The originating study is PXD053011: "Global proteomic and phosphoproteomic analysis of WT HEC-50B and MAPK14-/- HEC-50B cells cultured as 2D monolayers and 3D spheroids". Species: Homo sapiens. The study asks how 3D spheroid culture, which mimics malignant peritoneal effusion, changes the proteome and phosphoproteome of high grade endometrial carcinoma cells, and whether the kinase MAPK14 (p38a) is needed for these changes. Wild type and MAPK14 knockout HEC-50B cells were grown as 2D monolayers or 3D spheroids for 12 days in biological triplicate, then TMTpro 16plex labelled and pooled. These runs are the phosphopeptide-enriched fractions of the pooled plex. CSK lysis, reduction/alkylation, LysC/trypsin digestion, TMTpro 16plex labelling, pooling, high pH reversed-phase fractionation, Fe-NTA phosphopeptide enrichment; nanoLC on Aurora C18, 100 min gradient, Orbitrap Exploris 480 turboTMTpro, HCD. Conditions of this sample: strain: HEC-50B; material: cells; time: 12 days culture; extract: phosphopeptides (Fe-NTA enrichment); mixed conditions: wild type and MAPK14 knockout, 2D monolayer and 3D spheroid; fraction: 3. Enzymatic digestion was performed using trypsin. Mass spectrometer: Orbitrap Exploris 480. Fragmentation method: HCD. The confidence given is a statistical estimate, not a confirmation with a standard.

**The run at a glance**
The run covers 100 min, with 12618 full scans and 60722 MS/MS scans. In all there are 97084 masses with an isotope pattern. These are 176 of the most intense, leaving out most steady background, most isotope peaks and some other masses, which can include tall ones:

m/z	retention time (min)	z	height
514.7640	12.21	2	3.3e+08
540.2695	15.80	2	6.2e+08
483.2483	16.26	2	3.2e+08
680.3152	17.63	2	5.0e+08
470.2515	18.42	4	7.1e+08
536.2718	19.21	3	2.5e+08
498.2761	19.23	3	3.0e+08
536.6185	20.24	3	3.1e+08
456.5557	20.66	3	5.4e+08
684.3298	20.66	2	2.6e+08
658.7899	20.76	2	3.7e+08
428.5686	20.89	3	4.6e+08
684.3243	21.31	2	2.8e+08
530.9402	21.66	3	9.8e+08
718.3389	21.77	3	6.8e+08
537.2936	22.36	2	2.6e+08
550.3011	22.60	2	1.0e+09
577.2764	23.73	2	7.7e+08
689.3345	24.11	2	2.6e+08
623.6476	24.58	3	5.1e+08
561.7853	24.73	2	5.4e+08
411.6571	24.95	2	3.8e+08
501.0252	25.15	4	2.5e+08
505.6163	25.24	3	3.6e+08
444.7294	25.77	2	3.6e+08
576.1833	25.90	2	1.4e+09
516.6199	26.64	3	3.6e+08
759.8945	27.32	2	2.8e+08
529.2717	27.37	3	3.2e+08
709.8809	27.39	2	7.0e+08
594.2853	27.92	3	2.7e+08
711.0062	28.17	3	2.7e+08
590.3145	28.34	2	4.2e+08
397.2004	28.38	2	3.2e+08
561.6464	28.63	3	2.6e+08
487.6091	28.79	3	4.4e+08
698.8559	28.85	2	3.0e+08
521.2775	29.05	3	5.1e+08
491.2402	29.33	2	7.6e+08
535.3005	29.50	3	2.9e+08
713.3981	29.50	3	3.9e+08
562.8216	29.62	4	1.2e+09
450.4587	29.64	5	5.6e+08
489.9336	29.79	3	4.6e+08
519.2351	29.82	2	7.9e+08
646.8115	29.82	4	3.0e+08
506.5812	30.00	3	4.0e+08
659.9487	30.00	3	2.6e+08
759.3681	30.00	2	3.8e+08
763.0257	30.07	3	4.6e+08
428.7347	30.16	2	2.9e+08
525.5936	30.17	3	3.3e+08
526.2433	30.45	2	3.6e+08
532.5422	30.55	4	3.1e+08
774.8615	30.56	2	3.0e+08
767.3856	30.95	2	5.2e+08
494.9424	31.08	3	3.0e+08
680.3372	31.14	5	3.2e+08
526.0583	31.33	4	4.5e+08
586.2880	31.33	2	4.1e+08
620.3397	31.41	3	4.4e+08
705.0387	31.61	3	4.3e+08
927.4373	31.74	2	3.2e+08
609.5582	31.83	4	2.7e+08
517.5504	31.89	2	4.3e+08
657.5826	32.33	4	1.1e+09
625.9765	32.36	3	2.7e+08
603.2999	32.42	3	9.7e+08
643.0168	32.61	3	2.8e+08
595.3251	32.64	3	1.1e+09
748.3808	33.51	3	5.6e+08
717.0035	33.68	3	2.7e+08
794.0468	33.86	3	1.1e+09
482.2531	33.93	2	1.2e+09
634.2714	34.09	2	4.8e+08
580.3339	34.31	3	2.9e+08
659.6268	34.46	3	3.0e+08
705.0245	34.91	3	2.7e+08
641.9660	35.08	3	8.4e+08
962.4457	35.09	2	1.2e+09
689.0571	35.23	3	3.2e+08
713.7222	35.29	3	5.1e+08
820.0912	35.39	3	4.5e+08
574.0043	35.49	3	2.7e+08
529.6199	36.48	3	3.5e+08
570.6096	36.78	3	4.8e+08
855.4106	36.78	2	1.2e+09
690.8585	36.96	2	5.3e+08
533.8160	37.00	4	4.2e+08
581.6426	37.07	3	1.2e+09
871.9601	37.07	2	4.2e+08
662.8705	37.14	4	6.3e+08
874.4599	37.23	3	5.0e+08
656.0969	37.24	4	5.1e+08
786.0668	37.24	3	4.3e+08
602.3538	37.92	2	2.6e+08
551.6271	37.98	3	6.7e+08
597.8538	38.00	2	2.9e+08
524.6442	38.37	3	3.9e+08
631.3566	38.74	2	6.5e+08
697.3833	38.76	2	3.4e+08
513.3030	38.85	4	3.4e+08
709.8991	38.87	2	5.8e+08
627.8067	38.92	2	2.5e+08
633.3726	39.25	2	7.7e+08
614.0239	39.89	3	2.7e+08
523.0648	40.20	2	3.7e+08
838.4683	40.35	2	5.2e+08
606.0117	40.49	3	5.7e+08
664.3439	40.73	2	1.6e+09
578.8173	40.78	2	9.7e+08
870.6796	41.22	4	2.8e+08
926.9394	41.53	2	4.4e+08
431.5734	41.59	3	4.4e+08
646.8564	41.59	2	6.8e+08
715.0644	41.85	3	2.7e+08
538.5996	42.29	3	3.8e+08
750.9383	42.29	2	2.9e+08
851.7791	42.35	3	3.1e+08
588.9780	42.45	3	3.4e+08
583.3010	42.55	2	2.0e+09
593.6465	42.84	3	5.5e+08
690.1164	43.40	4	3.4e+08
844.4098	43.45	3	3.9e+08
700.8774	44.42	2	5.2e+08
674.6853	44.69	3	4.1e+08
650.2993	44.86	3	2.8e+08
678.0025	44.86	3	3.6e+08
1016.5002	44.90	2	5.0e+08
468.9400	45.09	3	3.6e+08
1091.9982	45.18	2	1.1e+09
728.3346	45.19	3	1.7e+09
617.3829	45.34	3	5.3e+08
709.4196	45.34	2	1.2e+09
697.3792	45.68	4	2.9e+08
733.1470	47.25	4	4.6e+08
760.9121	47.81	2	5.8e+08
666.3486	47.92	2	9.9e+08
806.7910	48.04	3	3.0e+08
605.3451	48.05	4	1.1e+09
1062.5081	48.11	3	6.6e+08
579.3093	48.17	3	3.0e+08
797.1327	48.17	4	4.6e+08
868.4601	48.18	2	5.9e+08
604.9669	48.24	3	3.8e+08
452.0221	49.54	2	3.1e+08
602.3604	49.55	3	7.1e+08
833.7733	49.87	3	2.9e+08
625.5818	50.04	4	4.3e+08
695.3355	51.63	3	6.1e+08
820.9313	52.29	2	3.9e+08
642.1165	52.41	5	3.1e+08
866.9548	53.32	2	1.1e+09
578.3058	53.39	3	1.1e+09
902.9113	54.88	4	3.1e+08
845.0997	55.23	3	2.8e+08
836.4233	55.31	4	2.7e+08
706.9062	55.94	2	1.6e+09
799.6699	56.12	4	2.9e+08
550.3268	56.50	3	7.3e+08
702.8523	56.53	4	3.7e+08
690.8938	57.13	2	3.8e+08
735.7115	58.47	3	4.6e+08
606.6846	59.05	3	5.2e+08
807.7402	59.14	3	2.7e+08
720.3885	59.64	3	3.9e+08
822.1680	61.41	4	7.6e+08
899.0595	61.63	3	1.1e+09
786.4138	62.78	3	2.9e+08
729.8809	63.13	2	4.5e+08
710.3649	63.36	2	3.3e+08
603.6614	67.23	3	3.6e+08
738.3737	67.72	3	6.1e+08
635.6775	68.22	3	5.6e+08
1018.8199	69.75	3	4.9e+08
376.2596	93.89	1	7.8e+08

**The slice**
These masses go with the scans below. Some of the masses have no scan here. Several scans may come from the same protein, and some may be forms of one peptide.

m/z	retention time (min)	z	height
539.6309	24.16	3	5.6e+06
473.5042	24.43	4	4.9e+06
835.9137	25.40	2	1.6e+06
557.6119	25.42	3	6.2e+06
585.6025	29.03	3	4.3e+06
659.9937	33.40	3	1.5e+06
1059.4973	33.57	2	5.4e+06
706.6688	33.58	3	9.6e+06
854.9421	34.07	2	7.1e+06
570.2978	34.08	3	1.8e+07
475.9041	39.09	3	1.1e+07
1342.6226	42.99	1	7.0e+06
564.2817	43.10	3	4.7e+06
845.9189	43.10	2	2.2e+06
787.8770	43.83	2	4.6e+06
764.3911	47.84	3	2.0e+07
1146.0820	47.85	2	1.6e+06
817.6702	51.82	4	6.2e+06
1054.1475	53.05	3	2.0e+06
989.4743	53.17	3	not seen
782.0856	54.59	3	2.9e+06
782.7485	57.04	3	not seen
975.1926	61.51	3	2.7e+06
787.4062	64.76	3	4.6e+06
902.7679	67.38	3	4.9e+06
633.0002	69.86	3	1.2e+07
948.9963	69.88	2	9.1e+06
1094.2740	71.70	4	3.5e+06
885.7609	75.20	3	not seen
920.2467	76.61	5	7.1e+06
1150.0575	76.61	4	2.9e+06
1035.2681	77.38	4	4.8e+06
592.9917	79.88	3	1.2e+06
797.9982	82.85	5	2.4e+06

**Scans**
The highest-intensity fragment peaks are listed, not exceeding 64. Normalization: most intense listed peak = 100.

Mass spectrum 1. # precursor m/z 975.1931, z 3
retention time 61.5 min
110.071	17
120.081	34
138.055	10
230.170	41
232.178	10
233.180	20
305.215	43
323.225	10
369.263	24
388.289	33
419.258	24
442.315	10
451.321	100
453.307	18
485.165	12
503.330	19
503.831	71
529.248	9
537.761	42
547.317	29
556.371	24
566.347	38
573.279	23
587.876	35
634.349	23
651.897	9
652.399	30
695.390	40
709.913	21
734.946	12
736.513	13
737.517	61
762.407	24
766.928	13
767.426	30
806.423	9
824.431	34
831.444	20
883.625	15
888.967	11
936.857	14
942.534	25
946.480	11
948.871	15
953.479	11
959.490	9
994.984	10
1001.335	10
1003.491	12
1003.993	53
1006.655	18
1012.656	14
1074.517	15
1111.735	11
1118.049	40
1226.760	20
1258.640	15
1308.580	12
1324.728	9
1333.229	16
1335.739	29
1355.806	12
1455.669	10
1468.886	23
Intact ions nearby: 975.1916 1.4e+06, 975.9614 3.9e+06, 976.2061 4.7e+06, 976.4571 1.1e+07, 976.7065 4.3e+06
Assignment: [TMTpro]-NQSQS[Phospho]QDALVLEDVEK[TMTpro]K[TMTpro]
Match probability: 0.99
From: ATP-binding cassette sub-family C member 2 (ABCC2, Q92887)
Fragment matches: intact tag = 305.215; b1+ = 419.258; y2++ = 442.315; y1+ = 451.321; b2+ = 547.317; y4++ = 556.371; b3+ = 634.349; y7++ = 734.946; b4+ = 762.407; y2+ = 883.625; parent-H3PO4+++ = 942.534; b6-H3PO4+ = 959.490; y3+ = 1012.656; b7-H3PO4+ = 1074.517; y4+ = 1111.735; y5+ = 1226.760; b9-H3PO4+ = 1258.640; y6+ = 1355.806; b10+ = 1455.669; y7+ = 1468.886

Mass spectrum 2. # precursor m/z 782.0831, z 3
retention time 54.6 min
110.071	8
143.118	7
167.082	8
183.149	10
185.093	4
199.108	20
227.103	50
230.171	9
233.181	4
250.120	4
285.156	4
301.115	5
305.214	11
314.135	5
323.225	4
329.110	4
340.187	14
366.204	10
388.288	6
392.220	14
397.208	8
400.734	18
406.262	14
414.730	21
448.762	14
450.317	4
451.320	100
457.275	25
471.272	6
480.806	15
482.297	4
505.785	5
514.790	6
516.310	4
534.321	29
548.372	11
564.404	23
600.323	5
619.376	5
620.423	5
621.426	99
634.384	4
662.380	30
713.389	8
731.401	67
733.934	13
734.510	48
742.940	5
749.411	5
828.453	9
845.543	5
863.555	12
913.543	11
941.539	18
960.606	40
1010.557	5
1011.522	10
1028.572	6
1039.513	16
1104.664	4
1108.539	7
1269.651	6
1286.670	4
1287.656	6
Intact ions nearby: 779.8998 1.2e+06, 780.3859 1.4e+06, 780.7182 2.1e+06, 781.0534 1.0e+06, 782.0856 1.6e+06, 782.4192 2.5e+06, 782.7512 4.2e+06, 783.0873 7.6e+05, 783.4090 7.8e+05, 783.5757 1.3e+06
Assignment: [TMTpro]-TQQS[Phospho]PISNGSPELGIK[TMTpro]
Match probability: 0.99
From: ETS-related transcription factor Elf-2 (ELF2, Q15723)
Fragment matches: int. SP-H2O = 167.082; int. SP = 185.093; int. PE-CO = 199.108; int. PE = 227.103; intact tag = 305.214; int. SPE = 314.135; int. PEL = 340.187; int. PELG = 397.208; b1+ = 406.262; y1+ = 451.320; y6++ = 480.806; b2-H2O+ = 516.310; b2+ = 534.321; y2+ = 564.404; y3+ = 621.426; a3+ = 634.384; b3+ = 662.380; b4-H3PO4+ = 731.401; y4+ = 734.510; b5-H3PO4+ = 828.453; y5-H2O+ = 845.543; y5+ = 863.555; b6-H3PO4+ = 941.539; y6+ = 960.606; a6+ = 1011.522; b7-H3PO4+ = 1028.572; b6+ = 1039.513; y8+ = 1104.664; b7-H2O+ = 1108.539; b10-H3PO4+ = 1286.670

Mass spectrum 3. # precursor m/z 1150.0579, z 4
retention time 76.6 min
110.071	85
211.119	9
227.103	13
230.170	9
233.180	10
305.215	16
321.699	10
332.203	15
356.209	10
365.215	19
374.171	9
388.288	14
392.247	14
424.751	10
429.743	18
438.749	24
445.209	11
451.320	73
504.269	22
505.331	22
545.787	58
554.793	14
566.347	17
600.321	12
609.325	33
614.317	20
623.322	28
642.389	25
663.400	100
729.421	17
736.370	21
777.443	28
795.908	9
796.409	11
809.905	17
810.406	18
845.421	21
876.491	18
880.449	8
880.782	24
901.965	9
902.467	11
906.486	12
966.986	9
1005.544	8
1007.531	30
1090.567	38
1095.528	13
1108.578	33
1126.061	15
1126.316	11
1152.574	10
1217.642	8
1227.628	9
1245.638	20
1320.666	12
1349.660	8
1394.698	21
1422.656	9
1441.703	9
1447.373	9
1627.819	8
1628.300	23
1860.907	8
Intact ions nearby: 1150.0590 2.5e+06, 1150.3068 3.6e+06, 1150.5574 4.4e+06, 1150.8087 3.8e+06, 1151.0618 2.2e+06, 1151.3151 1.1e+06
Assignment: [TMTpro]-SIHSFMTHPEFAIEEELPRT[Phospho]PLLDEEEEENPDK[TMTpro]
Match probability: 0.99
From: Plasma membrane calcium-transporting ATPase 4 (ATP2B4, P23634)
Fragment matches: imm H = 110.071; int. PE = 227.103; intact tag = 305.215; b3++ = 321.699; y3++ = 332.203; b4-H2O++ = 356.209; b4++ = 365.215; int. PEF = 374.171; b1+ = 392.247; b5-H2O++ = 429.743; b5++ = 438.749; int. PEFA = 445.209; y1+ = 451.320; b6++ = 504.269; b2+ = 505.331; b7-H2O++ = 545.787; b7++ = 554.793; y2+ = 566.347; b8-H2O++ = 614.317; b8++ = 623.322; b3+ = 642.389; y3+ = 663.400; b4+ = 729.421; b10++ = 736.370; y4+ = 777.443; b11++ = 809.905; b11++ iso1 = 810.406; b12++ = 845.421; b5+ = 876.491; b13++ = 901.965; b13++ iso1 = 902.467; y5+ = 906.486; b6+ = 1007.531; b7-H2O+ = 1090.567; b16++ = 1095.528; b7+ = 1108.578; a8+ = 1217.642; b8-H2O+ = 1227.628; b8+ = 1245.638; y9+ = 1422.656; y13+ = 1860.907

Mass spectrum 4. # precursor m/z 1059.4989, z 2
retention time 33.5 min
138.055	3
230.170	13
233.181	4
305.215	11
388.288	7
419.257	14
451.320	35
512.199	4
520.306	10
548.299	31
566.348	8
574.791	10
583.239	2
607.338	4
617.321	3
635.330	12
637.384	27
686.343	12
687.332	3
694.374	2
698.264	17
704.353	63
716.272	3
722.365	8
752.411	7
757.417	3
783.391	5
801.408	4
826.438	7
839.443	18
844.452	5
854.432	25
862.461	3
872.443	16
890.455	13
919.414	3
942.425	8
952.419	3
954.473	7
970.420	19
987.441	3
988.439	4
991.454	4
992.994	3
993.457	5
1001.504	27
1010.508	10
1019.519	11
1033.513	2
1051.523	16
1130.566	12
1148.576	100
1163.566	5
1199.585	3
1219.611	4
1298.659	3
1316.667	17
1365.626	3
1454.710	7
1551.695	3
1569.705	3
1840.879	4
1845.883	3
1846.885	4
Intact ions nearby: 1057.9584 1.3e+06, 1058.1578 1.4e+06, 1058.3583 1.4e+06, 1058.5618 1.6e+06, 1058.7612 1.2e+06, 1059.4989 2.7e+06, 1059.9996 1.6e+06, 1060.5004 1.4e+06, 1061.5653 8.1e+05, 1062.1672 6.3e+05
Assignment: [TMTpro]-NESS[Phospho]PAPPDSDADK[TMTpro]
Match probability: 0.99
From: Nonsense-mediated mRNA decay factor SMG8 (SMG8, Q8ND04)
Fragment matches: intact tag = 305.215; b1+ = 419.257; y1+ = 451.320; int. PPDSD = 512.199; a2+ = 520.306; b2+ = 548.299; y2+ = 566.348; y8++ = 574.791; int. PPDSDA = 583.239; a3+ = 607.338; b3-H2O+ = 617.321; b3+ = 635.330; y3+ = 637.384; b4-H3PO4+ = 704.353; y4+ = 752.411; b5-H3PO4+ = 801.408; y5+ = 839.443; b6-H3PO4+ = 872.443; a6+ = 942.425; y6+ = 954.473; b6+ = 970.420; parent-H3PO4++ = 1010.508; y7-H2O+ = 1033.513; y7+ = 1051.523; y8-H2O+ = 1130.566; y8+ = 1148.576; y9+ = 1219.611; y10-H2O+ = 1298.659; y10+ = 1316.667; b13-H3PO4+ = 1569.705

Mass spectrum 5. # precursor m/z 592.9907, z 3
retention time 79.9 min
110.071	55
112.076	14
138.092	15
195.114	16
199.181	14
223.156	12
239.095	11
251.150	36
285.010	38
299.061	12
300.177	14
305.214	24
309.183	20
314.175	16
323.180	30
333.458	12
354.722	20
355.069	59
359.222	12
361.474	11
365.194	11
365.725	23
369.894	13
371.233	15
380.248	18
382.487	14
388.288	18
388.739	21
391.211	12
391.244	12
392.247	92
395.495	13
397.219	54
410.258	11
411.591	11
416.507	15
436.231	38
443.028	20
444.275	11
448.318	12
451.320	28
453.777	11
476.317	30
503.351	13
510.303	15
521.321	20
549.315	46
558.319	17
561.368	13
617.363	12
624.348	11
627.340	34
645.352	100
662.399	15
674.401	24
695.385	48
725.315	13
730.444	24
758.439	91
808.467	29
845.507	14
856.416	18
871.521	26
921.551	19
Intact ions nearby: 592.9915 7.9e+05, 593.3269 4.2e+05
Assignment: [TMTpro]-SPS[Phospho]SLLIANLHLQ
Match probability: 0.75
Other contenders: [TMTpro]-SPSS[Phospho]LLIANLHLQ 0.20
These differ only in where the modification sits.
From: Protein FAM91A1 (FAM91A1, Q658Y4)
Fragment matches, assuming the first: imm H = 110.071; intact tag = 305.214; int. NLH = 365.194; b1+ = 392.247; y3+ = 397.219; int. ANLH = 436.231; y4+ = 510.303; b3-H3PO4+ = 558.319; y5+ = 624.348; b4-H3PO4+ = 645.352; y6+ = 695.385; b4-H2O+ = 725.315; b5-H3PO4+ = 758.439; y7+ = 808.467; b5+ = 856.416; b6-H3PO4+ = 871.521; y8+ = 921.551

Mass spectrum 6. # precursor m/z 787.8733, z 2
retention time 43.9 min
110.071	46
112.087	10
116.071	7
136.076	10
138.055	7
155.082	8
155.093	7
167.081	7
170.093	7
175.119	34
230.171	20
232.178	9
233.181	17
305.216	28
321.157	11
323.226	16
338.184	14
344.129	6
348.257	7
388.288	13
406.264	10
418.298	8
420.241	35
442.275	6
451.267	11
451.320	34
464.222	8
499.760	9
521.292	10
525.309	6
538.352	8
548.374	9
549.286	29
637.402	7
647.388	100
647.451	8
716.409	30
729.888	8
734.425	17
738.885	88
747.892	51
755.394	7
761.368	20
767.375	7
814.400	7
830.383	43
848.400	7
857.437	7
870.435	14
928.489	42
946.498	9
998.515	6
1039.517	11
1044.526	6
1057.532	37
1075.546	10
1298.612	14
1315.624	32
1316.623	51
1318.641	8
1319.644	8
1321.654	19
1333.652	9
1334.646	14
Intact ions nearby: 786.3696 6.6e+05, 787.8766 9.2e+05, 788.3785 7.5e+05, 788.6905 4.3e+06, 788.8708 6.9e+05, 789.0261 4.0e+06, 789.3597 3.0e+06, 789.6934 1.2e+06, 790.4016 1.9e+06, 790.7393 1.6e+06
Assignment: [TMTpro]-DEPDS[Phospho]PVLYR
Match probability: 0.99
From: Ras association domain-containing protein 6 (RASSF6, Q6ZTQ3)
Fragment matches: imm R-NH3 = 112.087; imm Y = 136.076; y1+ = 175.119; intact tag = 305.216; y2-NH3+ = 321.157; y2+ = 338.184; b1+ = 420.241; y3+ = 451.267; a2+ = 521.292; b2+ = 549.286; y5+ = 647.388; y6-H3PO4+ = 716.409; parent-H3PO4++ = 738.885; b4+ = 761.368; b5-H3PO4+ = 830.383; y8-H3PO4+ = 928.489; y9-H3PO4+ = 1057.532

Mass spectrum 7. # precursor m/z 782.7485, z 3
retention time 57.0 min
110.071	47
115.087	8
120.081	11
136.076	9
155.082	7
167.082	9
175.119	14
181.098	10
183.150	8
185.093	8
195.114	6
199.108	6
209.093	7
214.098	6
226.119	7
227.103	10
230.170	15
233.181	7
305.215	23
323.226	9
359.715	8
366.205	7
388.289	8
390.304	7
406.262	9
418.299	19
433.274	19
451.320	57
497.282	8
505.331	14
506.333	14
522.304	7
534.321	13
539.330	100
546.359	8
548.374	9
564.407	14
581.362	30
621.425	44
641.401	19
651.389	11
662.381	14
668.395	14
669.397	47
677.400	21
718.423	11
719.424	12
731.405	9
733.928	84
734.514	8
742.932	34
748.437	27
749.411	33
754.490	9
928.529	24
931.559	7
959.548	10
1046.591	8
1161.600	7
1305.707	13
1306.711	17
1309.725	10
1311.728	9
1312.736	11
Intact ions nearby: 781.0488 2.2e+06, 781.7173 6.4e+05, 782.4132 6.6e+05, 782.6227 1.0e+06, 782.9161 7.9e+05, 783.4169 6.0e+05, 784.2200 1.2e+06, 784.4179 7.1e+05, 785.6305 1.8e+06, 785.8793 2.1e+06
Assignment: [TMTpro]-TQQSPISN[Deamidated]GS[Phospho]PELGIK[TMTpro] at M+1
Match probability: 0.90
From: ETS-related transcription factor Elf-2 (ELF2, Q15723)
Fragment matches: intact tag = 305.215; b1+ = 406.262; y1+ = 451.320; b2+ = 534.321; y2+ = 564.407; y3+ = 621.425; b3+ = 662.381; b4-H2O+ = 731.405; y4+ = 734.514; b4+ = 749.411; a6+ = 931.559; b6+ = 959.548; b8+ = 1161.600

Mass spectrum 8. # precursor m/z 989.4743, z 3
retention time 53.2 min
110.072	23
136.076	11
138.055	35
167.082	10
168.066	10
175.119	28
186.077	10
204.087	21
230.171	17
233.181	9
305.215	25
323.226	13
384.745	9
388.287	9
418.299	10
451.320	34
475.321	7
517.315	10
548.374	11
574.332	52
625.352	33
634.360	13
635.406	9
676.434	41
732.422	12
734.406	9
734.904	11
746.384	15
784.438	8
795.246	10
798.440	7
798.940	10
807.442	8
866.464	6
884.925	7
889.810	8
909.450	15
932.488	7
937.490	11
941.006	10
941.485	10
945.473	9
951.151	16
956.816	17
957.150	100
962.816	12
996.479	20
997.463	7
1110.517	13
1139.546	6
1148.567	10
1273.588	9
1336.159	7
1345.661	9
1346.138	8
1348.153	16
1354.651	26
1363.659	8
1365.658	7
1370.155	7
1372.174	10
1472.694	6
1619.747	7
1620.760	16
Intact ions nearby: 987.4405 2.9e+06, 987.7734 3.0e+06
Assignment: [TMTpro]-GLHRPVS[Phospho]TDFAQYNSYGDVSGGVR
Match probability: 0.95
From: Actin-binding LIM protein 1 (ABLIM1, O14639)
Fragment matches: imm H = 110.072; imm Y = 136.076; y1+ = 175.119; intact tag = 305.215; b4++ = 384.745; b2+ = 475.321; b7-H3PO4++ = 517.315; y6+ = 574.332; b9-H3PO4++ = 625.352; b11-H3PO4++ = 734.406; b11-H3PO4++ iso1 = 734.904; y8+ = 746.384; b12-H3PO4++ = 798.440; b12-H3PO4++ iso1 = 798.940; y9+ = 909.450; parent-H3PO4+++ = 956.816; y10+ = 996.479; y11+ = 1110.517; b17++ = 1139.546; y12+ = 1273.588; y14+ = 1472.694; y15+ = 1619.747

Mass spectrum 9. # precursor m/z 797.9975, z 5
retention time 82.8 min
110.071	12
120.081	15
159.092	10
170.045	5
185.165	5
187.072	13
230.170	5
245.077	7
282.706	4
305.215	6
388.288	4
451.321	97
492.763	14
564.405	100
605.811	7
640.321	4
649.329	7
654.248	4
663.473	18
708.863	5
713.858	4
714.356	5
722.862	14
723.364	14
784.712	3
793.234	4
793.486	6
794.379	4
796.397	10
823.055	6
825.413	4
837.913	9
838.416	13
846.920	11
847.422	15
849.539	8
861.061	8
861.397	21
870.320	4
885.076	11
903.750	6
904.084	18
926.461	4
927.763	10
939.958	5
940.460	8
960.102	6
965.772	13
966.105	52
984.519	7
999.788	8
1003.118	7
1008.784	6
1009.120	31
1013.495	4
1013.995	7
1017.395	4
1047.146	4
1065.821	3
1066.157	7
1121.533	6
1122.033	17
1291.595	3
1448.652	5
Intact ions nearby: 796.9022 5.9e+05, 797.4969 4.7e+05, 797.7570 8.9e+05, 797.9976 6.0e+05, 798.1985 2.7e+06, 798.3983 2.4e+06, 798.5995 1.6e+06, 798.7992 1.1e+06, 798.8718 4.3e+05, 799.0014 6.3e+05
Assignment: [TMTpro]-RQHEEPESFFTWFTDHSDAGADELGEVIK[TMTpro]
Match probability: 0.99
From: Protein SET (SET, Q01105)
Fragment matches: imm H = 110.071; imm F = 120.081; imm W = 159.092; int. DA = 187.072; int. DE = 245.077; y2++ = 282.706; intact tag = 305.215; y1+ = 451.321; b5++ = 492.763; y2+ = 564.405; b7++ = 605.811; b8-H2O++ = 640.321; b8++ = 649.329; y3+ = 663.473; b9-H2O++ = 713.858; b9-H2O++ iso1 = 714.356; b9++ = 722.862; b9++ iso1 = 723.364; b10++ = 796.397; b11-H2O++ = 837.913; b11-H2O++ iso1 = 838.416; b11++ = 846.920; b11++ iso1 = 847.422; y5+ = 849.539; b18+++ = 861.061; b18+++ iso1 = 861.397; b20+++ = 903.750; b20+++ iso1 = 904.084; b12++ = 939.958; b12++ iso1 = 940.460; b22+++ = 965.772; b5+ = 984.519; b23+++ = 1008.784; b13++ = 1013.495; b13++ iso1 = 1013.995; b15++ = 1121.533

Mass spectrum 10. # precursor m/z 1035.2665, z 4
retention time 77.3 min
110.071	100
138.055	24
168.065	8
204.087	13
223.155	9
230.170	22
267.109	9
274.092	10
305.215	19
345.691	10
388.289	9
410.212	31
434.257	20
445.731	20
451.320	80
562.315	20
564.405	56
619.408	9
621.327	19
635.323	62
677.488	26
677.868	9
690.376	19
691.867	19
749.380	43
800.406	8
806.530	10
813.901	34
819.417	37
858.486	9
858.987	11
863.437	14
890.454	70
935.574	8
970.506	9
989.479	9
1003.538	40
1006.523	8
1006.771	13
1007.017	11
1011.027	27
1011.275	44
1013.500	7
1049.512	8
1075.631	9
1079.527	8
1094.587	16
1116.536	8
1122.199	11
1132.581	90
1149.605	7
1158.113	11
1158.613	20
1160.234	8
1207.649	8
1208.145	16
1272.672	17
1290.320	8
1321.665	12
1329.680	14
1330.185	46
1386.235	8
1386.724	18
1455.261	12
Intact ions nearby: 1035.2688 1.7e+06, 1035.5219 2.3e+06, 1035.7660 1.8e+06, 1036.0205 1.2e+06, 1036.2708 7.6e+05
Assignment: [TMTpro]-EQQEAIEHIDEVQNEIDRLNEQAS[Phospho]EEILK[TMTpro]
Match probability: 0.99
From: Protein SET (SET, Q01105)
Fragment matches: imm H = 110.071; int. EH = 267.109; intact tag = 305.215; b1+ = 434.257; y1+ = 451.320; b2+ = 562.315; y2+ = 564.405; b8++ = 635.323; y3+ = 677.488; b3+ = 690.376; b9++ = 691.867; b10++ = 749.380; y4+ = 806.530; b11++ = 813.901; b4+ = 819.417; y12-H3PO4++ = 858.486; y12-H3PO4++ iso1 = 858.987; b12++ = 863.437; b5+ = 890.454; y5+ = 935.574; b6+ = 1003.538; y7-H3PO4+ = 1075.631; b7+ = 1132.581; y17-H3PO4++ = 1158.113; y17-H3PO4++ iso1 = 1158.613; y18-H3PO4++ = 1207.649; y18-H3PO4++ iso1 = 1208.145; y20-H3PO4++ = 1329.680; y21-H3PO4++ = 1386.235

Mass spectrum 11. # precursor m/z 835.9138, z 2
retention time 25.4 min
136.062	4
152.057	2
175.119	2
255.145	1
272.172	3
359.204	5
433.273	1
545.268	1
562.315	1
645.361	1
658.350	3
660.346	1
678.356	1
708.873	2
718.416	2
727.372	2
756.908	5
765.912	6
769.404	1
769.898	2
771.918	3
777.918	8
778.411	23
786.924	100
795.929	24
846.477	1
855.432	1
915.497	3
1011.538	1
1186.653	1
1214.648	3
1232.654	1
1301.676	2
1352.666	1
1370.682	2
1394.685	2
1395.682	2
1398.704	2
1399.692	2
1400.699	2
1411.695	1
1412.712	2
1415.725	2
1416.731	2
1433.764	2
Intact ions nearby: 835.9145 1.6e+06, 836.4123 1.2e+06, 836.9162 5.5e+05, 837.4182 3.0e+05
Assignment: [TMTpro]-QERQS[Phospho]LGESPR
Match probability: 0.99
From: Actin-binding LIM protein 1 (ABLIM1, O14639)
Fragment matches: y1+ = 175.119; y2-NH3+ = 255.145; y2+ = 272.172; y3+ = 359.204; b1+ = 433.273; y5+ = 545.268; b2+ = 562.315; y6+ = 658.350; b3+ = 718.416; y7-H3PO4+ = 727.372; parent-H3PO4++ = 786.924; b4+ = 846.477; y8-H3PO4+ = 855.432; b5-H3PO4+ = 915.497; y9-H3PO4+ = 1011.538; b8-H3PO4+ = 1214.648; b9-H3PO4+ = 1301.676

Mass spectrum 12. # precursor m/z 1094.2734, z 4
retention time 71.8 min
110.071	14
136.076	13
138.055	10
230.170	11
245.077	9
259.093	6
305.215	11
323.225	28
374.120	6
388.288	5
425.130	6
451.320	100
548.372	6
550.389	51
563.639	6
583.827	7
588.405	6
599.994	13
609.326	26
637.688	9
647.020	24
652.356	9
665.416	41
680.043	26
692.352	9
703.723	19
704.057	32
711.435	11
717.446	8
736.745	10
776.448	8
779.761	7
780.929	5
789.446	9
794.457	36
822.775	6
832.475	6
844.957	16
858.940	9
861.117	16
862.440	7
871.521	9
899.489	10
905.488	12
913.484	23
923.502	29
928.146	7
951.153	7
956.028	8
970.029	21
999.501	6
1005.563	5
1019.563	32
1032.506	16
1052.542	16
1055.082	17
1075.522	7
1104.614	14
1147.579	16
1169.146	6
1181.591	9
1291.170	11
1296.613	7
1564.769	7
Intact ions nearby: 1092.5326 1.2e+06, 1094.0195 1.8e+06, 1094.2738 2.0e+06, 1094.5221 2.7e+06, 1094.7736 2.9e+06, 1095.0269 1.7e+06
Assignment: not identified

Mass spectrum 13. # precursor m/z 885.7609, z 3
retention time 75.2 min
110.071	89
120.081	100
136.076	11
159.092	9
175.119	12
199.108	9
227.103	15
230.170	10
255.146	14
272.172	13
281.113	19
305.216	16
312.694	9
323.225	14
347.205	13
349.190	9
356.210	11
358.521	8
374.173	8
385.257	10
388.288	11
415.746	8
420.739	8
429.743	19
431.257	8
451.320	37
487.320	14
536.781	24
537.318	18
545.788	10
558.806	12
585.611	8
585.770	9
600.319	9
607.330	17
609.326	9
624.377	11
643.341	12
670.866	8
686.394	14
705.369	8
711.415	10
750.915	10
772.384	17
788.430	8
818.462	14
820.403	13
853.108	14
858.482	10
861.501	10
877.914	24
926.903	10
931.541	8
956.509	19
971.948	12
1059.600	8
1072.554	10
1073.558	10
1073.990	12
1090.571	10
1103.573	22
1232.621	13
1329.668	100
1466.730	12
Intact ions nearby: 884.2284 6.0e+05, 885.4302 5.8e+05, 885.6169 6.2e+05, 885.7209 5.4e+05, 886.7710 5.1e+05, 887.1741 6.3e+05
Assignment: [TMTpro]-S[Phospho]IHSFMTHPEFAIEEELPR at M+1
Match probability: 0.99
From: Plasma membrane calcium-transporting ATPase 4 (ATP2B4, P23634)
Fragment matches: imm H = 110.071; imm F = 120.081; y1+ = 175.119; int. PE-CO = 199.108; int. PE = 227.103; y2-NH3+ = 255.146; y2+ = 272.172; intact tag = 305.216; b3-H3PO4++ = 312.694; b4-H3PO4++ = 356.210; int. PEF = 374.173; y3+ = 385.257; b5-H3PO4++ = 429.743; b2-H3PO4+ = 487.320; b7-H3PO4++ = 545.788; b7-H2O++ = 585.770; b3-H3PO4+ = 624.377; y5+ = 643.341; b4-H3PO4+ = 711.415; y6+ = 772.384; b5-H3PO4+ = 858.482; y8+ = 956.509; b7-H3PO4+ = 1090.571; y9+ = 1103.573; y10+ = 1232.621; y11+ = 1329.668; y12+ = 1466.730

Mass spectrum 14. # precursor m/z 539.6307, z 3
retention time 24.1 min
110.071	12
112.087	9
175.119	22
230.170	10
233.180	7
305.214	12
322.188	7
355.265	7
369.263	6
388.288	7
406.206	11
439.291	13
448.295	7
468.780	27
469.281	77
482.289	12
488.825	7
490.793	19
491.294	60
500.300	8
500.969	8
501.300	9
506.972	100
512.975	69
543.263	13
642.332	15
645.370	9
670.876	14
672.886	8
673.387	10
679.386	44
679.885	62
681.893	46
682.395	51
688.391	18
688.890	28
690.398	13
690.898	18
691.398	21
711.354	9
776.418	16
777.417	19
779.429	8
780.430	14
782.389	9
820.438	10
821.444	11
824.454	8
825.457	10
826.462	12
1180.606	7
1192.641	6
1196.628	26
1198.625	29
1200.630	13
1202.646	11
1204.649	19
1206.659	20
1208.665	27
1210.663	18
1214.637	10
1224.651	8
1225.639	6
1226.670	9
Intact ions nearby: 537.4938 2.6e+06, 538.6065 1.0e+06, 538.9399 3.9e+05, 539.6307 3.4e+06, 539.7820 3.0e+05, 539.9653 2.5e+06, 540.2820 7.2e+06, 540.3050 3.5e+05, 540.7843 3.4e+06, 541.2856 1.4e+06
Assignment: [TMTpro]-K[TMTpro]AS[Phospho]VHSSGR
Match probability: 0.99
From: FACT complex subunit SPT16 (SUPT16H, Q9Y5B9)
Fragment matches: imm H = 110.071; imm R-NH3 = 112.087; y1+ = 175.119; intact tag = 305.214; b1++ = 369.263; y4+ = 406.206; b3-H3PO4++ = 439.291; b4-H3PO4++ = 488.825; parent-H3PO4+++ = 506.972; y5+ = 543.263; y6+ = 642.332; y7-H3PO4+ = 711.354; y8-H3PO4+ = 782.389

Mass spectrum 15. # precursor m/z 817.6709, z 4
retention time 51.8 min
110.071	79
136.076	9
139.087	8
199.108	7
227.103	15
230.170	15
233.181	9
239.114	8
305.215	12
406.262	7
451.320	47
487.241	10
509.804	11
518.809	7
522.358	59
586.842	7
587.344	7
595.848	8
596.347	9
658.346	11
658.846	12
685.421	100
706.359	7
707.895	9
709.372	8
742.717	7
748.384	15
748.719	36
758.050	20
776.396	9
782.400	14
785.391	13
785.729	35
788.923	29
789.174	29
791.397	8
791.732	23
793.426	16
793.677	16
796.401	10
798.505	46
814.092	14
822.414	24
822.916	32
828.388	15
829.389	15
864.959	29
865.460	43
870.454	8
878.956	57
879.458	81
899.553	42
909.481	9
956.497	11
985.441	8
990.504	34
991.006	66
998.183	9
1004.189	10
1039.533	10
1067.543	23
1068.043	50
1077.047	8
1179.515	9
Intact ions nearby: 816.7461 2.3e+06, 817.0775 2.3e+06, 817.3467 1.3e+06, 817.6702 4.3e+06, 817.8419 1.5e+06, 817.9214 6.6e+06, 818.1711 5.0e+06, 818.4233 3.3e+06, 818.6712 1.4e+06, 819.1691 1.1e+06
Assignment: [TMTpro]-TSSESIYSRPGSSIPGS[Phospho]PGHTIYAK[TMTpro]
Match probability: 0.98
From: Actin-binding LIM protein 1 (ABLIM1, O14639)
Fragment matches: imm H = 110.071; imm Y = 136.076; int. HT = 239.114; intact tag = 305.215; b1+ = 406.262; y1+ = 451.320; y6-H2O++ = 509.804; y6++ = 518.809; y2+ = 522.358; y8-H2O++ = 586.842; y8-H2O++ iso1 = 587.344; y8++ = 595.848; y8++ iso1 = 596.347; b9++ = 658.346; b9++ iso1 = 658.846; y3+ = 685.421; b4+ = 709.372; b5+ = 796.401; y4+ = 798.505; b13++ = 822.414; b13++ iso1 = 822.916; b14++ = 878.956; b14++ iso1 = 879.458; y5+ = 899.553; b6+ = 909.481; b17-H3PO4++ = 990.504; b17-H3PO4++ iso1 = 991.006; b19-H3PO4++ = 1067.543; b19-H3PO4++ iso1 = 1068.043

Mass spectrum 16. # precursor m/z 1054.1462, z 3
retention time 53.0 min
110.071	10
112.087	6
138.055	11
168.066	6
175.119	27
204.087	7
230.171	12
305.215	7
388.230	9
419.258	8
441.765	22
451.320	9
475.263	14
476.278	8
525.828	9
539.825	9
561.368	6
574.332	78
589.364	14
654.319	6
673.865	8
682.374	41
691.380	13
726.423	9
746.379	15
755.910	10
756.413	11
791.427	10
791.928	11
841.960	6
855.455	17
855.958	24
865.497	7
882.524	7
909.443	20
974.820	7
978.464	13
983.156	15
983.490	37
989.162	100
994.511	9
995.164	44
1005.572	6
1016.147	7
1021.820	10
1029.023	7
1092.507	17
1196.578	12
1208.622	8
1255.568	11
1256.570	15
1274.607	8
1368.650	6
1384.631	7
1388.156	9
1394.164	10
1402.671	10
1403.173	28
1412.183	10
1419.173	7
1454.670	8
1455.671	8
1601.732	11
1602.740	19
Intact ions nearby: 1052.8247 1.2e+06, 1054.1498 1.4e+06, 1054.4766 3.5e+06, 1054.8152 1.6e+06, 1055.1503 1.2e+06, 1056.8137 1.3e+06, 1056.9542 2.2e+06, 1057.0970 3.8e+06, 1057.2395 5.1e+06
Relative to scan 8, the neutral mass is about 194.02 Da heavier. Recurring here: scan 8's y1+, y6+, y8+ and y9+.
Assignment: [TMTpro]-NGLHRPVS[Phospho]TDFAQYNS[Phospho]YGDVSGGVR
Match probability: 0.55
Other contenders: [TMTpro]-NGLHRPVST[Phospho]DFAQYNS[Phospho]YGDVSGGVR 0.45
These differ only in where the modification sits.
From: Actin-binding LIM protein 1 (ABLIM1, O14639)
Fragment matches, assuming the first: imm H = 110.071; imm R-NH3 = 112.087; y1+ = 175.119; intact tag = 305.215; y4+ = 388.230; b1+ = 419.258; b5++ = 441.765; y5+ = 475.263; b2+ = 476.278; b7++ = 539.825; a3+ = 561.368; y6+ = 574.332; b3+ = 589.364; b10-H3PO4++ = 682.374; b4+ = 726.423; y8+ = 746.379; b11-H3PO4++ = 755.910; b11-H3PO4++ iso1 = 756.413; b12-H3PO4++ = 791.427; b12-H3PO4++ iso1 = 791.928; b13-H3PO4++ = 855.455; b13-H3PO4++ iso1 = 855.958; b5-NH3+ = 865.497; b5+ = 882.524; y9+ = 909.443; y10-H3PO4+ = 978.464; y11-H3PO4+ = 1092.507; y12-H3PO4+ = 1255.568; y12-H3PO4+ iso1 = 1256.570; y14-H3PO4+ = 1454.670; y14-H3PO4+ iso1 = 1455.671; y15-H3PO4+ = 1601.732; y15-H3PO4+ iso1 = 1602.740

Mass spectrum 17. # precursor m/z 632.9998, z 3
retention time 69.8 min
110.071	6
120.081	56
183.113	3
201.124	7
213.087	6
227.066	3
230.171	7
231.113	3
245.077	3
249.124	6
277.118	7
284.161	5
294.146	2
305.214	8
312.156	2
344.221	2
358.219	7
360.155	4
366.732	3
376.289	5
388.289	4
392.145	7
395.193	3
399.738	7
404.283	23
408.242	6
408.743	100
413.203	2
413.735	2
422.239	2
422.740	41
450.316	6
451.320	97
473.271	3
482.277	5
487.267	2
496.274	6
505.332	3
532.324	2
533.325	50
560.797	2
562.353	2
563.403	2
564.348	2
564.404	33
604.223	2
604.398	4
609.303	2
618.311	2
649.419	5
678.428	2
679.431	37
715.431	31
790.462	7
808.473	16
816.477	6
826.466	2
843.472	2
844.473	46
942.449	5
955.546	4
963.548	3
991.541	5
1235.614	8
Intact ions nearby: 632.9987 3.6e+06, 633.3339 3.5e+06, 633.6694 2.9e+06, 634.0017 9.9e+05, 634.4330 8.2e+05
Assignment: [TMTpro]-VEVT[Phospho]EFEDIK[TMTpro]
Match probability: 0.99
From: Protein SET (SET, Q01105) (or a close relative)
Fragment matches: imm F = 120.081; int. ED-H2O = 227.066; int. ED = 245.077; int. EF-CO = 249.124; int. EF = 277.118; intact tag = 305.214; a1+ = 376.289; int. FED = 392.145; b1+ = 404.283; y1+ = 451.320; a2+ = 505.332; b2+ = 533.325; y2+ = 564.404; a3+ = 604.398; y3+ = 679.431; b4-H3PO4+ = 715.431; y4-H2O+ = 790.462; y4+ = 808.473; b5-H3PO4+ = 844.473; b5+ = 942.449; y5+ = 955.546; b6-H3PO4+ = 991.541; b8-H3PO4+ = 1235.614

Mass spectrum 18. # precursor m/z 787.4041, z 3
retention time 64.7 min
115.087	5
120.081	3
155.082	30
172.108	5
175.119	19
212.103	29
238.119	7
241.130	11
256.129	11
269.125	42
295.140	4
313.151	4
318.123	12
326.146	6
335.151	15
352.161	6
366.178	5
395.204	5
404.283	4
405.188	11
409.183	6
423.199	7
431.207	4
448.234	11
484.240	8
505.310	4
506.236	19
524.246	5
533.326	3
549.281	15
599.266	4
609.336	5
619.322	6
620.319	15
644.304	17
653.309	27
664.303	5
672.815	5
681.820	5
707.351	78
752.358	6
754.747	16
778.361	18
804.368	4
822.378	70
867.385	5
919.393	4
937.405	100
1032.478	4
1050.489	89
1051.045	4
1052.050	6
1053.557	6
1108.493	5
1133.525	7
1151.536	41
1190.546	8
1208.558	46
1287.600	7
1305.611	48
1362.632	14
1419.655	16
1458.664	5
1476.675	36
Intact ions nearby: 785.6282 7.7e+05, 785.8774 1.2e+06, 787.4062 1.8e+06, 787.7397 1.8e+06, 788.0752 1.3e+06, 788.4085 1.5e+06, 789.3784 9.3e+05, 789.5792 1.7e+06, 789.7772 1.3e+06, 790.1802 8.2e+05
Assignment: unidentified

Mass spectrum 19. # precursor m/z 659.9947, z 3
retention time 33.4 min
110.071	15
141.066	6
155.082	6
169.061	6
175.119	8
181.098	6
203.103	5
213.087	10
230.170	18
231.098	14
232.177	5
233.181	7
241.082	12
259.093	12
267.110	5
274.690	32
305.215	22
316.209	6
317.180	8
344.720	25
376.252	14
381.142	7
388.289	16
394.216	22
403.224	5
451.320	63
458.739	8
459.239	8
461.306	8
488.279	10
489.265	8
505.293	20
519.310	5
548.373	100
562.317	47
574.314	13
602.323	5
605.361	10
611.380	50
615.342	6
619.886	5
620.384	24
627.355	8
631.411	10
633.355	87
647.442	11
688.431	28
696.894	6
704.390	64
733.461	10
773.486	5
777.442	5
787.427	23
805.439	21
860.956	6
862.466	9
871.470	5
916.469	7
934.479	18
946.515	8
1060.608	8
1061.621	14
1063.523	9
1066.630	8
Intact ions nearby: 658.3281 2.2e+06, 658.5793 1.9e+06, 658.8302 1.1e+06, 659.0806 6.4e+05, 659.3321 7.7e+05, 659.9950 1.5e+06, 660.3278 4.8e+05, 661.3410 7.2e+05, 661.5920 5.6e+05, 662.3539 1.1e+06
Assignment: [TMTpro]-AEGAATEEEGT[Phospho]PK[TMTpro]
Match probability: 0.99
From: Brain acid soluble protein 1 (BASP1, P80723)
Fragment matches: int. TE-CO = 203.103; int. TE-H2O = 213.087; int. TE = 231.098; int. EE-H2O = 241.082; int. EE = 259.093; y2++ = 274.690; intact tag = 305.215; y3-H3PO4++ = 316.209; y4-H3PO4++ = 344.720; b1+ = 376.252; y1+ = 451.320; b2+ = 505.293; y2+ = 548.373; b3+ = 562.317; a4+ = 605.361; b4-H2O+ = 615.342; y3-H3PO4+ = 631.411; b4+ = 633.355; y4-H3PO4+ = 688.431; b5+ = 704.390; a6+ = 777.442; b6-H2O+ = 787.427; b6+ = 805.439; b7-H2O+ = 916.469; b7+ = 934.479; y6-H3PO4+ = 946.515; b8+ = 1063.523

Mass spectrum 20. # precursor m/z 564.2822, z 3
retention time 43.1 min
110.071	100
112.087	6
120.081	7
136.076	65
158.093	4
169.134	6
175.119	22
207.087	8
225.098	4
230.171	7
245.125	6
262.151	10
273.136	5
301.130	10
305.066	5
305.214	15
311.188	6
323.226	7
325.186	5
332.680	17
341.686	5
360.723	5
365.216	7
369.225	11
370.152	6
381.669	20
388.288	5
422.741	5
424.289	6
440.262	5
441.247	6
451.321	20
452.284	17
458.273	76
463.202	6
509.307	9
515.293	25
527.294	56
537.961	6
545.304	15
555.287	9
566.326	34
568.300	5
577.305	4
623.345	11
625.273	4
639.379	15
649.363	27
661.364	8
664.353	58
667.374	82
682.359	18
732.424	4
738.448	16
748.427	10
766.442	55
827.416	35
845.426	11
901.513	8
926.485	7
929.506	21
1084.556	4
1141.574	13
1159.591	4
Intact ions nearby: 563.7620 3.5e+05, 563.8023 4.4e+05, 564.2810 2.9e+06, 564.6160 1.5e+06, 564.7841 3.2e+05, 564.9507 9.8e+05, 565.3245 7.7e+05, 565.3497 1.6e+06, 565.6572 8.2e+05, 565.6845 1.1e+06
Assignment: [TMTpro]-FGGTVYHS[Phospho]PVSR
Match probability: 0.99
From: Protein regulator of cytokinesis 1 (PRC1, O43663)
Fragment matches: imm H = 110.071; imm R-NH3 = 112.087; imm F = 120.081; imm Y = 136.076; y1-NH3+ = 158.093; y1+ = 175.119; y2-NH3+ = 245.125; y2+ = 262.151; int. YH-CO = 273.136; int. YH = 301.130; int. HS[Phospho] = 305.066; intact tag = 305.214; y6-H3PO4++ = 332.680; y6++ = 381.669; a1+ = 424.289; y4-H2O+ = 440.262; y4-NH3+ = 441.247; b1+ = 452.284; y4+ = 458.273; y7++ = 463.202; b2+ = 509.307; y5-H3PO4+ = 527.294; b3+ = 566.326; b8-H3PO4++ = 568.300; y5+ = 625.273; a4+ = 639.379; b4-H2O+ = 649.363; y6-H3PO4+ = 664.353; b4+ = 667.374; a5+ = 738.448; b5-H2O+ = 748.427; b5+ = 766.442; y7-H3PO4+ = 827.416; a6+ = 901.513; y8-H3PO4+ = 926.485; b6+ = 929.506; y10-H3PO4+ = 1084.556; y11-H3PO4+ = 1141.574

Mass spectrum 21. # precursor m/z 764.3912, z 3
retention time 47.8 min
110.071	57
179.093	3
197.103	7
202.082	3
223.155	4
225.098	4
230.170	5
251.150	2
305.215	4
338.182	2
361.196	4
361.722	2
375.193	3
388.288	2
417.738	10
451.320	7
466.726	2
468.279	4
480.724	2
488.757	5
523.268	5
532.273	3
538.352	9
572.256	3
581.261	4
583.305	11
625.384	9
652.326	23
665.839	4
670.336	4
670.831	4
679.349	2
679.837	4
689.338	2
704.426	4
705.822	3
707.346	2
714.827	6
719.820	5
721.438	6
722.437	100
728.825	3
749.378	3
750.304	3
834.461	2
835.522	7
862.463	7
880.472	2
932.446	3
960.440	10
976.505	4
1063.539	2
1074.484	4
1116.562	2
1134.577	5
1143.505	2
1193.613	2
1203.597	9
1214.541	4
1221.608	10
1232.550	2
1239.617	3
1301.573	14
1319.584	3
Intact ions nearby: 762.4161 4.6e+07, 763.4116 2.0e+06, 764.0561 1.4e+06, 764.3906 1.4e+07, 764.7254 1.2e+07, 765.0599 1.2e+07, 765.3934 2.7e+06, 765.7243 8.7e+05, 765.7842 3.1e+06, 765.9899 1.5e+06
Assignment: [TMTpro]-YDS[Phospho]PINSASHIPSSK[TMTpro]
Match probability: 0.99
From: Actin-binding LIM protein 1 (ABLIM1, O14639)
Fragment matches: imm H = 110.071; int. SH-CO = 197.103; int. NS = 202.082; int. HI-CO = 223.155; int. SH = 225.098; int. HI = 251.150; intact tag = 305.215; int. SHI = 338.182; y4++ = 361.722; y1+ = 451.320; b1+ = 468.279; y2+ = 538.352; b2+ = 583.305; y3+ = 625.384; b3-H3PO4+ = 652.326; b10-H3PO4++ = 679.837; y4-H2O+ = 704.426; b10-H2O++ = 719.820; y4+ = 722.437; b10++ = 728.825; b4-H3PO4+ = 749.378; b3+ = 750.304; y5+ = 835.522; b5-H3PO4+ = 862.463; a5+ = 932.446; b5+ = 960.440; b6-H3PO4+ = 976.505; b7-H3PO4+ = 1063.539; b6+ = 1074.484; b8-H3PO4+ = 1134.577; b7-H2O+ = 1143.505; b8-H2O+ = 1214.541; b9-H3PO4+ = 1221.608; b8+ = 1232.550; b9-H2O+ = 1301.573; b9+ = 1319.584

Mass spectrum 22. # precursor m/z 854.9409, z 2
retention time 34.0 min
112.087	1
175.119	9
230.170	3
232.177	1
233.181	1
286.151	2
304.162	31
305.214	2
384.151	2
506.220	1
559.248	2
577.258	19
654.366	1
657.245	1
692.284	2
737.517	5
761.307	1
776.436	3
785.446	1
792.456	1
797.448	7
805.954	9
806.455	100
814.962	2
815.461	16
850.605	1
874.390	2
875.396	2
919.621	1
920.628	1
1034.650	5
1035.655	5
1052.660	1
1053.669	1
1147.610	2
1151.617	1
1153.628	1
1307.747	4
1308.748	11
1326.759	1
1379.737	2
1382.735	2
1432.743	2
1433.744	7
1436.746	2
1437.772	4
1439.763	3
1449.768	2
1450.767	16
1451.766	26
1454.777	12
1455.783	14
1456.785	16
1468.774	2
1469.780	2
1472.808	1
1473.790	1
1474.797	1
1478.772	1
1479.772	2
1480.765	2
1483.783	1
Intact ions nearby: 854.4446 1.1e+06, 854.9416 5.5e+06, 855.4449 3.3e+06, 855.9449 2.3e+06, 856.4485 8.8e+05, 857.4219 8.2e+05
Assignment: [TMTpro]-K[TMTpro]LS[Phospho]DASDER
Match probability: 0.99
From: Protein FAM91A1 (FAM91A1, Q658Y4)
Fragment matches: imm R-NH3 = 112.087; y1+ = 175.119; y2-H2O+ = 286.151; y2+ = 304.162; intact tag = 305.214; y4+ = 506.220; y5-H2O+ = 559.248; y5+ = 577.258; y6+ = 692.284; b1+ = 737.517; y7-H3PO4+ = 761.307; parent-H3PO4++ = 805.954; b2+ = 850.605; y8-H3PO4+ = 874.390; b3-H3PO4+ = 919.621; b4-H3PO4+ = 1034.650; b4-H3PO4+ iso1 = 1035.655; b7-H3PO4+ = 1307.747

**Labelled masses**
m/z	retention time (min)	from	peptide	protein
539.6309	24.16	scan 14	[TMTpro]-K[TMTpro]AS[Phospho]VHSSGR	SUPT16H
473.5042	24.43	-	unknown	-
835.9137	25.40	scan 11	[TMTpro]-QERQS[Phospho]LGESPR	ABLIM1
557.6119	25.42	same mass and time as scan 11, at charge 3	[TMTpro]-QERQS[Phospho]LGESPR	ABLIM1
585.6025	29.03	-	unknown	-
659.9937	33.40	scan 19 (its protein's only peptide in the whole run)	[TMTpro]-AEGAATEEEGT[Phospho]PK[TMTpro]	BASP1 (rests on one peptide)
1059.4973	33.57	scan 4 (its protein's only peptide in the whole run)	[TMTpro]-NESS[Phospho]PAPPDSDADK[TMTpro]	SMG8 (rests on one peptide)
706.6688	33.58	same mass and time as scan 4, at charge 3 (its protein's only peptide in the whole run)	[TMTpro]-NESS[Phospho]PAPPDSDADK[TMTpro]	SMG8 (rests on one peptide)
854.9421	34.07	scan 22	[TMTpro]-K[TMTpro]LS[Phospho]DASDER	FAM91A1
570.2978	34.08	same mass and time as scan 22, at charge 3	[TMTpro]-K[TMTpro]LS[Phospho]DASDER	FAM91A1
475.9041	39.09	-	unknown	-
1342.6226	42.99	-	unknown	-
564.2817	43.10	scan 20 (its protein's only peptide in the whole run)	[TMTpro]-FGGTVYHS[Phospho]PVSR	PRC1 (rests on one peptide)
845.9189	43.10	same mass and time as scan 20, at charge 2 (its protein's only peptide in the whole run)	[TMTpro]-FGGTVYHS[Phospho]PVSR	PRC1 (rests on one peptide)
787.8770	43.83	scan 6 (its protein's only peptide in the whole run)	[TMTpro]-DEPDS[Phospho]PVLYR	RASSF6 (rests on one peptide)
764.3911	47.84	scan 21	[TMTpro]-YDS[Phospho]PINSASHIPSSK[TMTpro]	ABLIM1
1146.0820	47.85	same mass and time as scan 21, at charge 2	[TMTpro]-YDS[Phospho]PINSASHIPSSK[TMTpro]	ABLIM1
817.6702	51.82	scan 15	[TMTpro]-TSSESIYSRPGSSIPGS[Phospho]PGHTIYAK[TMTpro]	ABLIM1
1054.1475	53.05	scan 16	[TMTpro]-NGLHRPVS[Phospho]TDFAQYNS[Phospho]YGDVSGGVR (site uncertain)	ABLIM1
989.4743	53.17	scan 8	[TMTpro]-GLHRPVS[Phospho]TDFAQYNSYGDVSGGVR	ABLIM1
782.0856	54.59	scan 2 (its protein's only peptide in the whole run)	[TMTpro]-TQQS[Phospho]PISNGSPELGIK[TMTpro]	ELF2 (rests on one peptide)
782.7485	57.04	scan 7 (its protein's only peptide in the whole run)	[TMTpro]-TQQSPISN[Deamidated]GS[Phospho]PELGIK[TMTpro] at M+1	ELF2 (rests on one peptide)
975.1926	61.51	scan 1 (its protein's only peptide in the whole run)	[TMTpro]-NQSQS[Phospho]QDALVLEDVEK[TMTpro]K[TMTpro]	ABCC2 (rests on one peptide)
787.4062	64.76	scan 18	unknown	-
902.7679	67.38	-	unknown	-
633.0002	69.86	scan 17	[TMTpro]-VEVT[Phospho]EFEDIK[TMTpro]	SET (or a close relative)
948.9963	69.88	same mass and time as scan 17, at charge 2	[TMTpro]-VEVT[Phospho]EFEDIK[TMTpro]	SET (or a close relative)
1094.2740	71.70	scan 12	unknown	-
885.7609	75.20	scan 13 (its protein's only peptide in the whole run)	[TMTpro]-S[Phospho]IHSFMTHPEFAIEEELPR at M+1	ATP2B4 (rests on one peptide)
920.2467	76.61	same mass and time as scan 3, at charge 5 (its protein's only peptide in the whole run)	[TMTpro]-SIHSFMTHPEFAIEEELPRT[Phospho]PLLDEEEEENPDK[TMTpro]	ATP2B4 (rests on one peptide)
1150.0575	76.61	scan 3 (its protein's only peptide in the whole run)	[TMTpro]-SIHSFMTHPEFAIEEELPRT[Phospho]PLLDEEEEENPDK[TMTpro]	ATP2B4 (rests on one peptide)
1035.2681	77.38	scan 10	[TMTpro]-EQQEAIEHIDEVQNEIDRLNEQAS[Phospho]EEILK[TMTpro]	SET
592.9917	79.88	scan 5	[TMTpro]-SPS[Phospho]SLLIANLHLQ (site uncertain)	FAM91A1
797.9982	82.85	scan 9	[TMTpro]-RQHEEPESFFTWFTDHSDAGADELGEVIK[TMTpro]	SET

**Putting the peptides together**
- Scans 3 and 13: 2 peptides of Plasma membrane calcium-transporting ATPase 4 (ATP2B4, P23634). These scans cover residues 1162-1194 of its 1241 residues.
- Scans 5 and 22: 2 peptides of Protein FAM91A1 (FAM91A1, Q658Y4). These scans cover residues 669-677 and 826-838 of its 838 residues.
- Scans 8, 11, 15, 16 and 21: 5 peptides of Actin-binding LIM protein 1 (ABLIM1, O14639). These scans cover residues 351-375, 418-428, 638-652 and 662-686 of its 778 residues.
- Scans 9, 10 and 17: 3 peptides of Protein SET (SET, Q01105). These scans cover residues 40-68, 123-132 and 194-222 of its 290 residues. 1 of the peptides could also come from a close relative.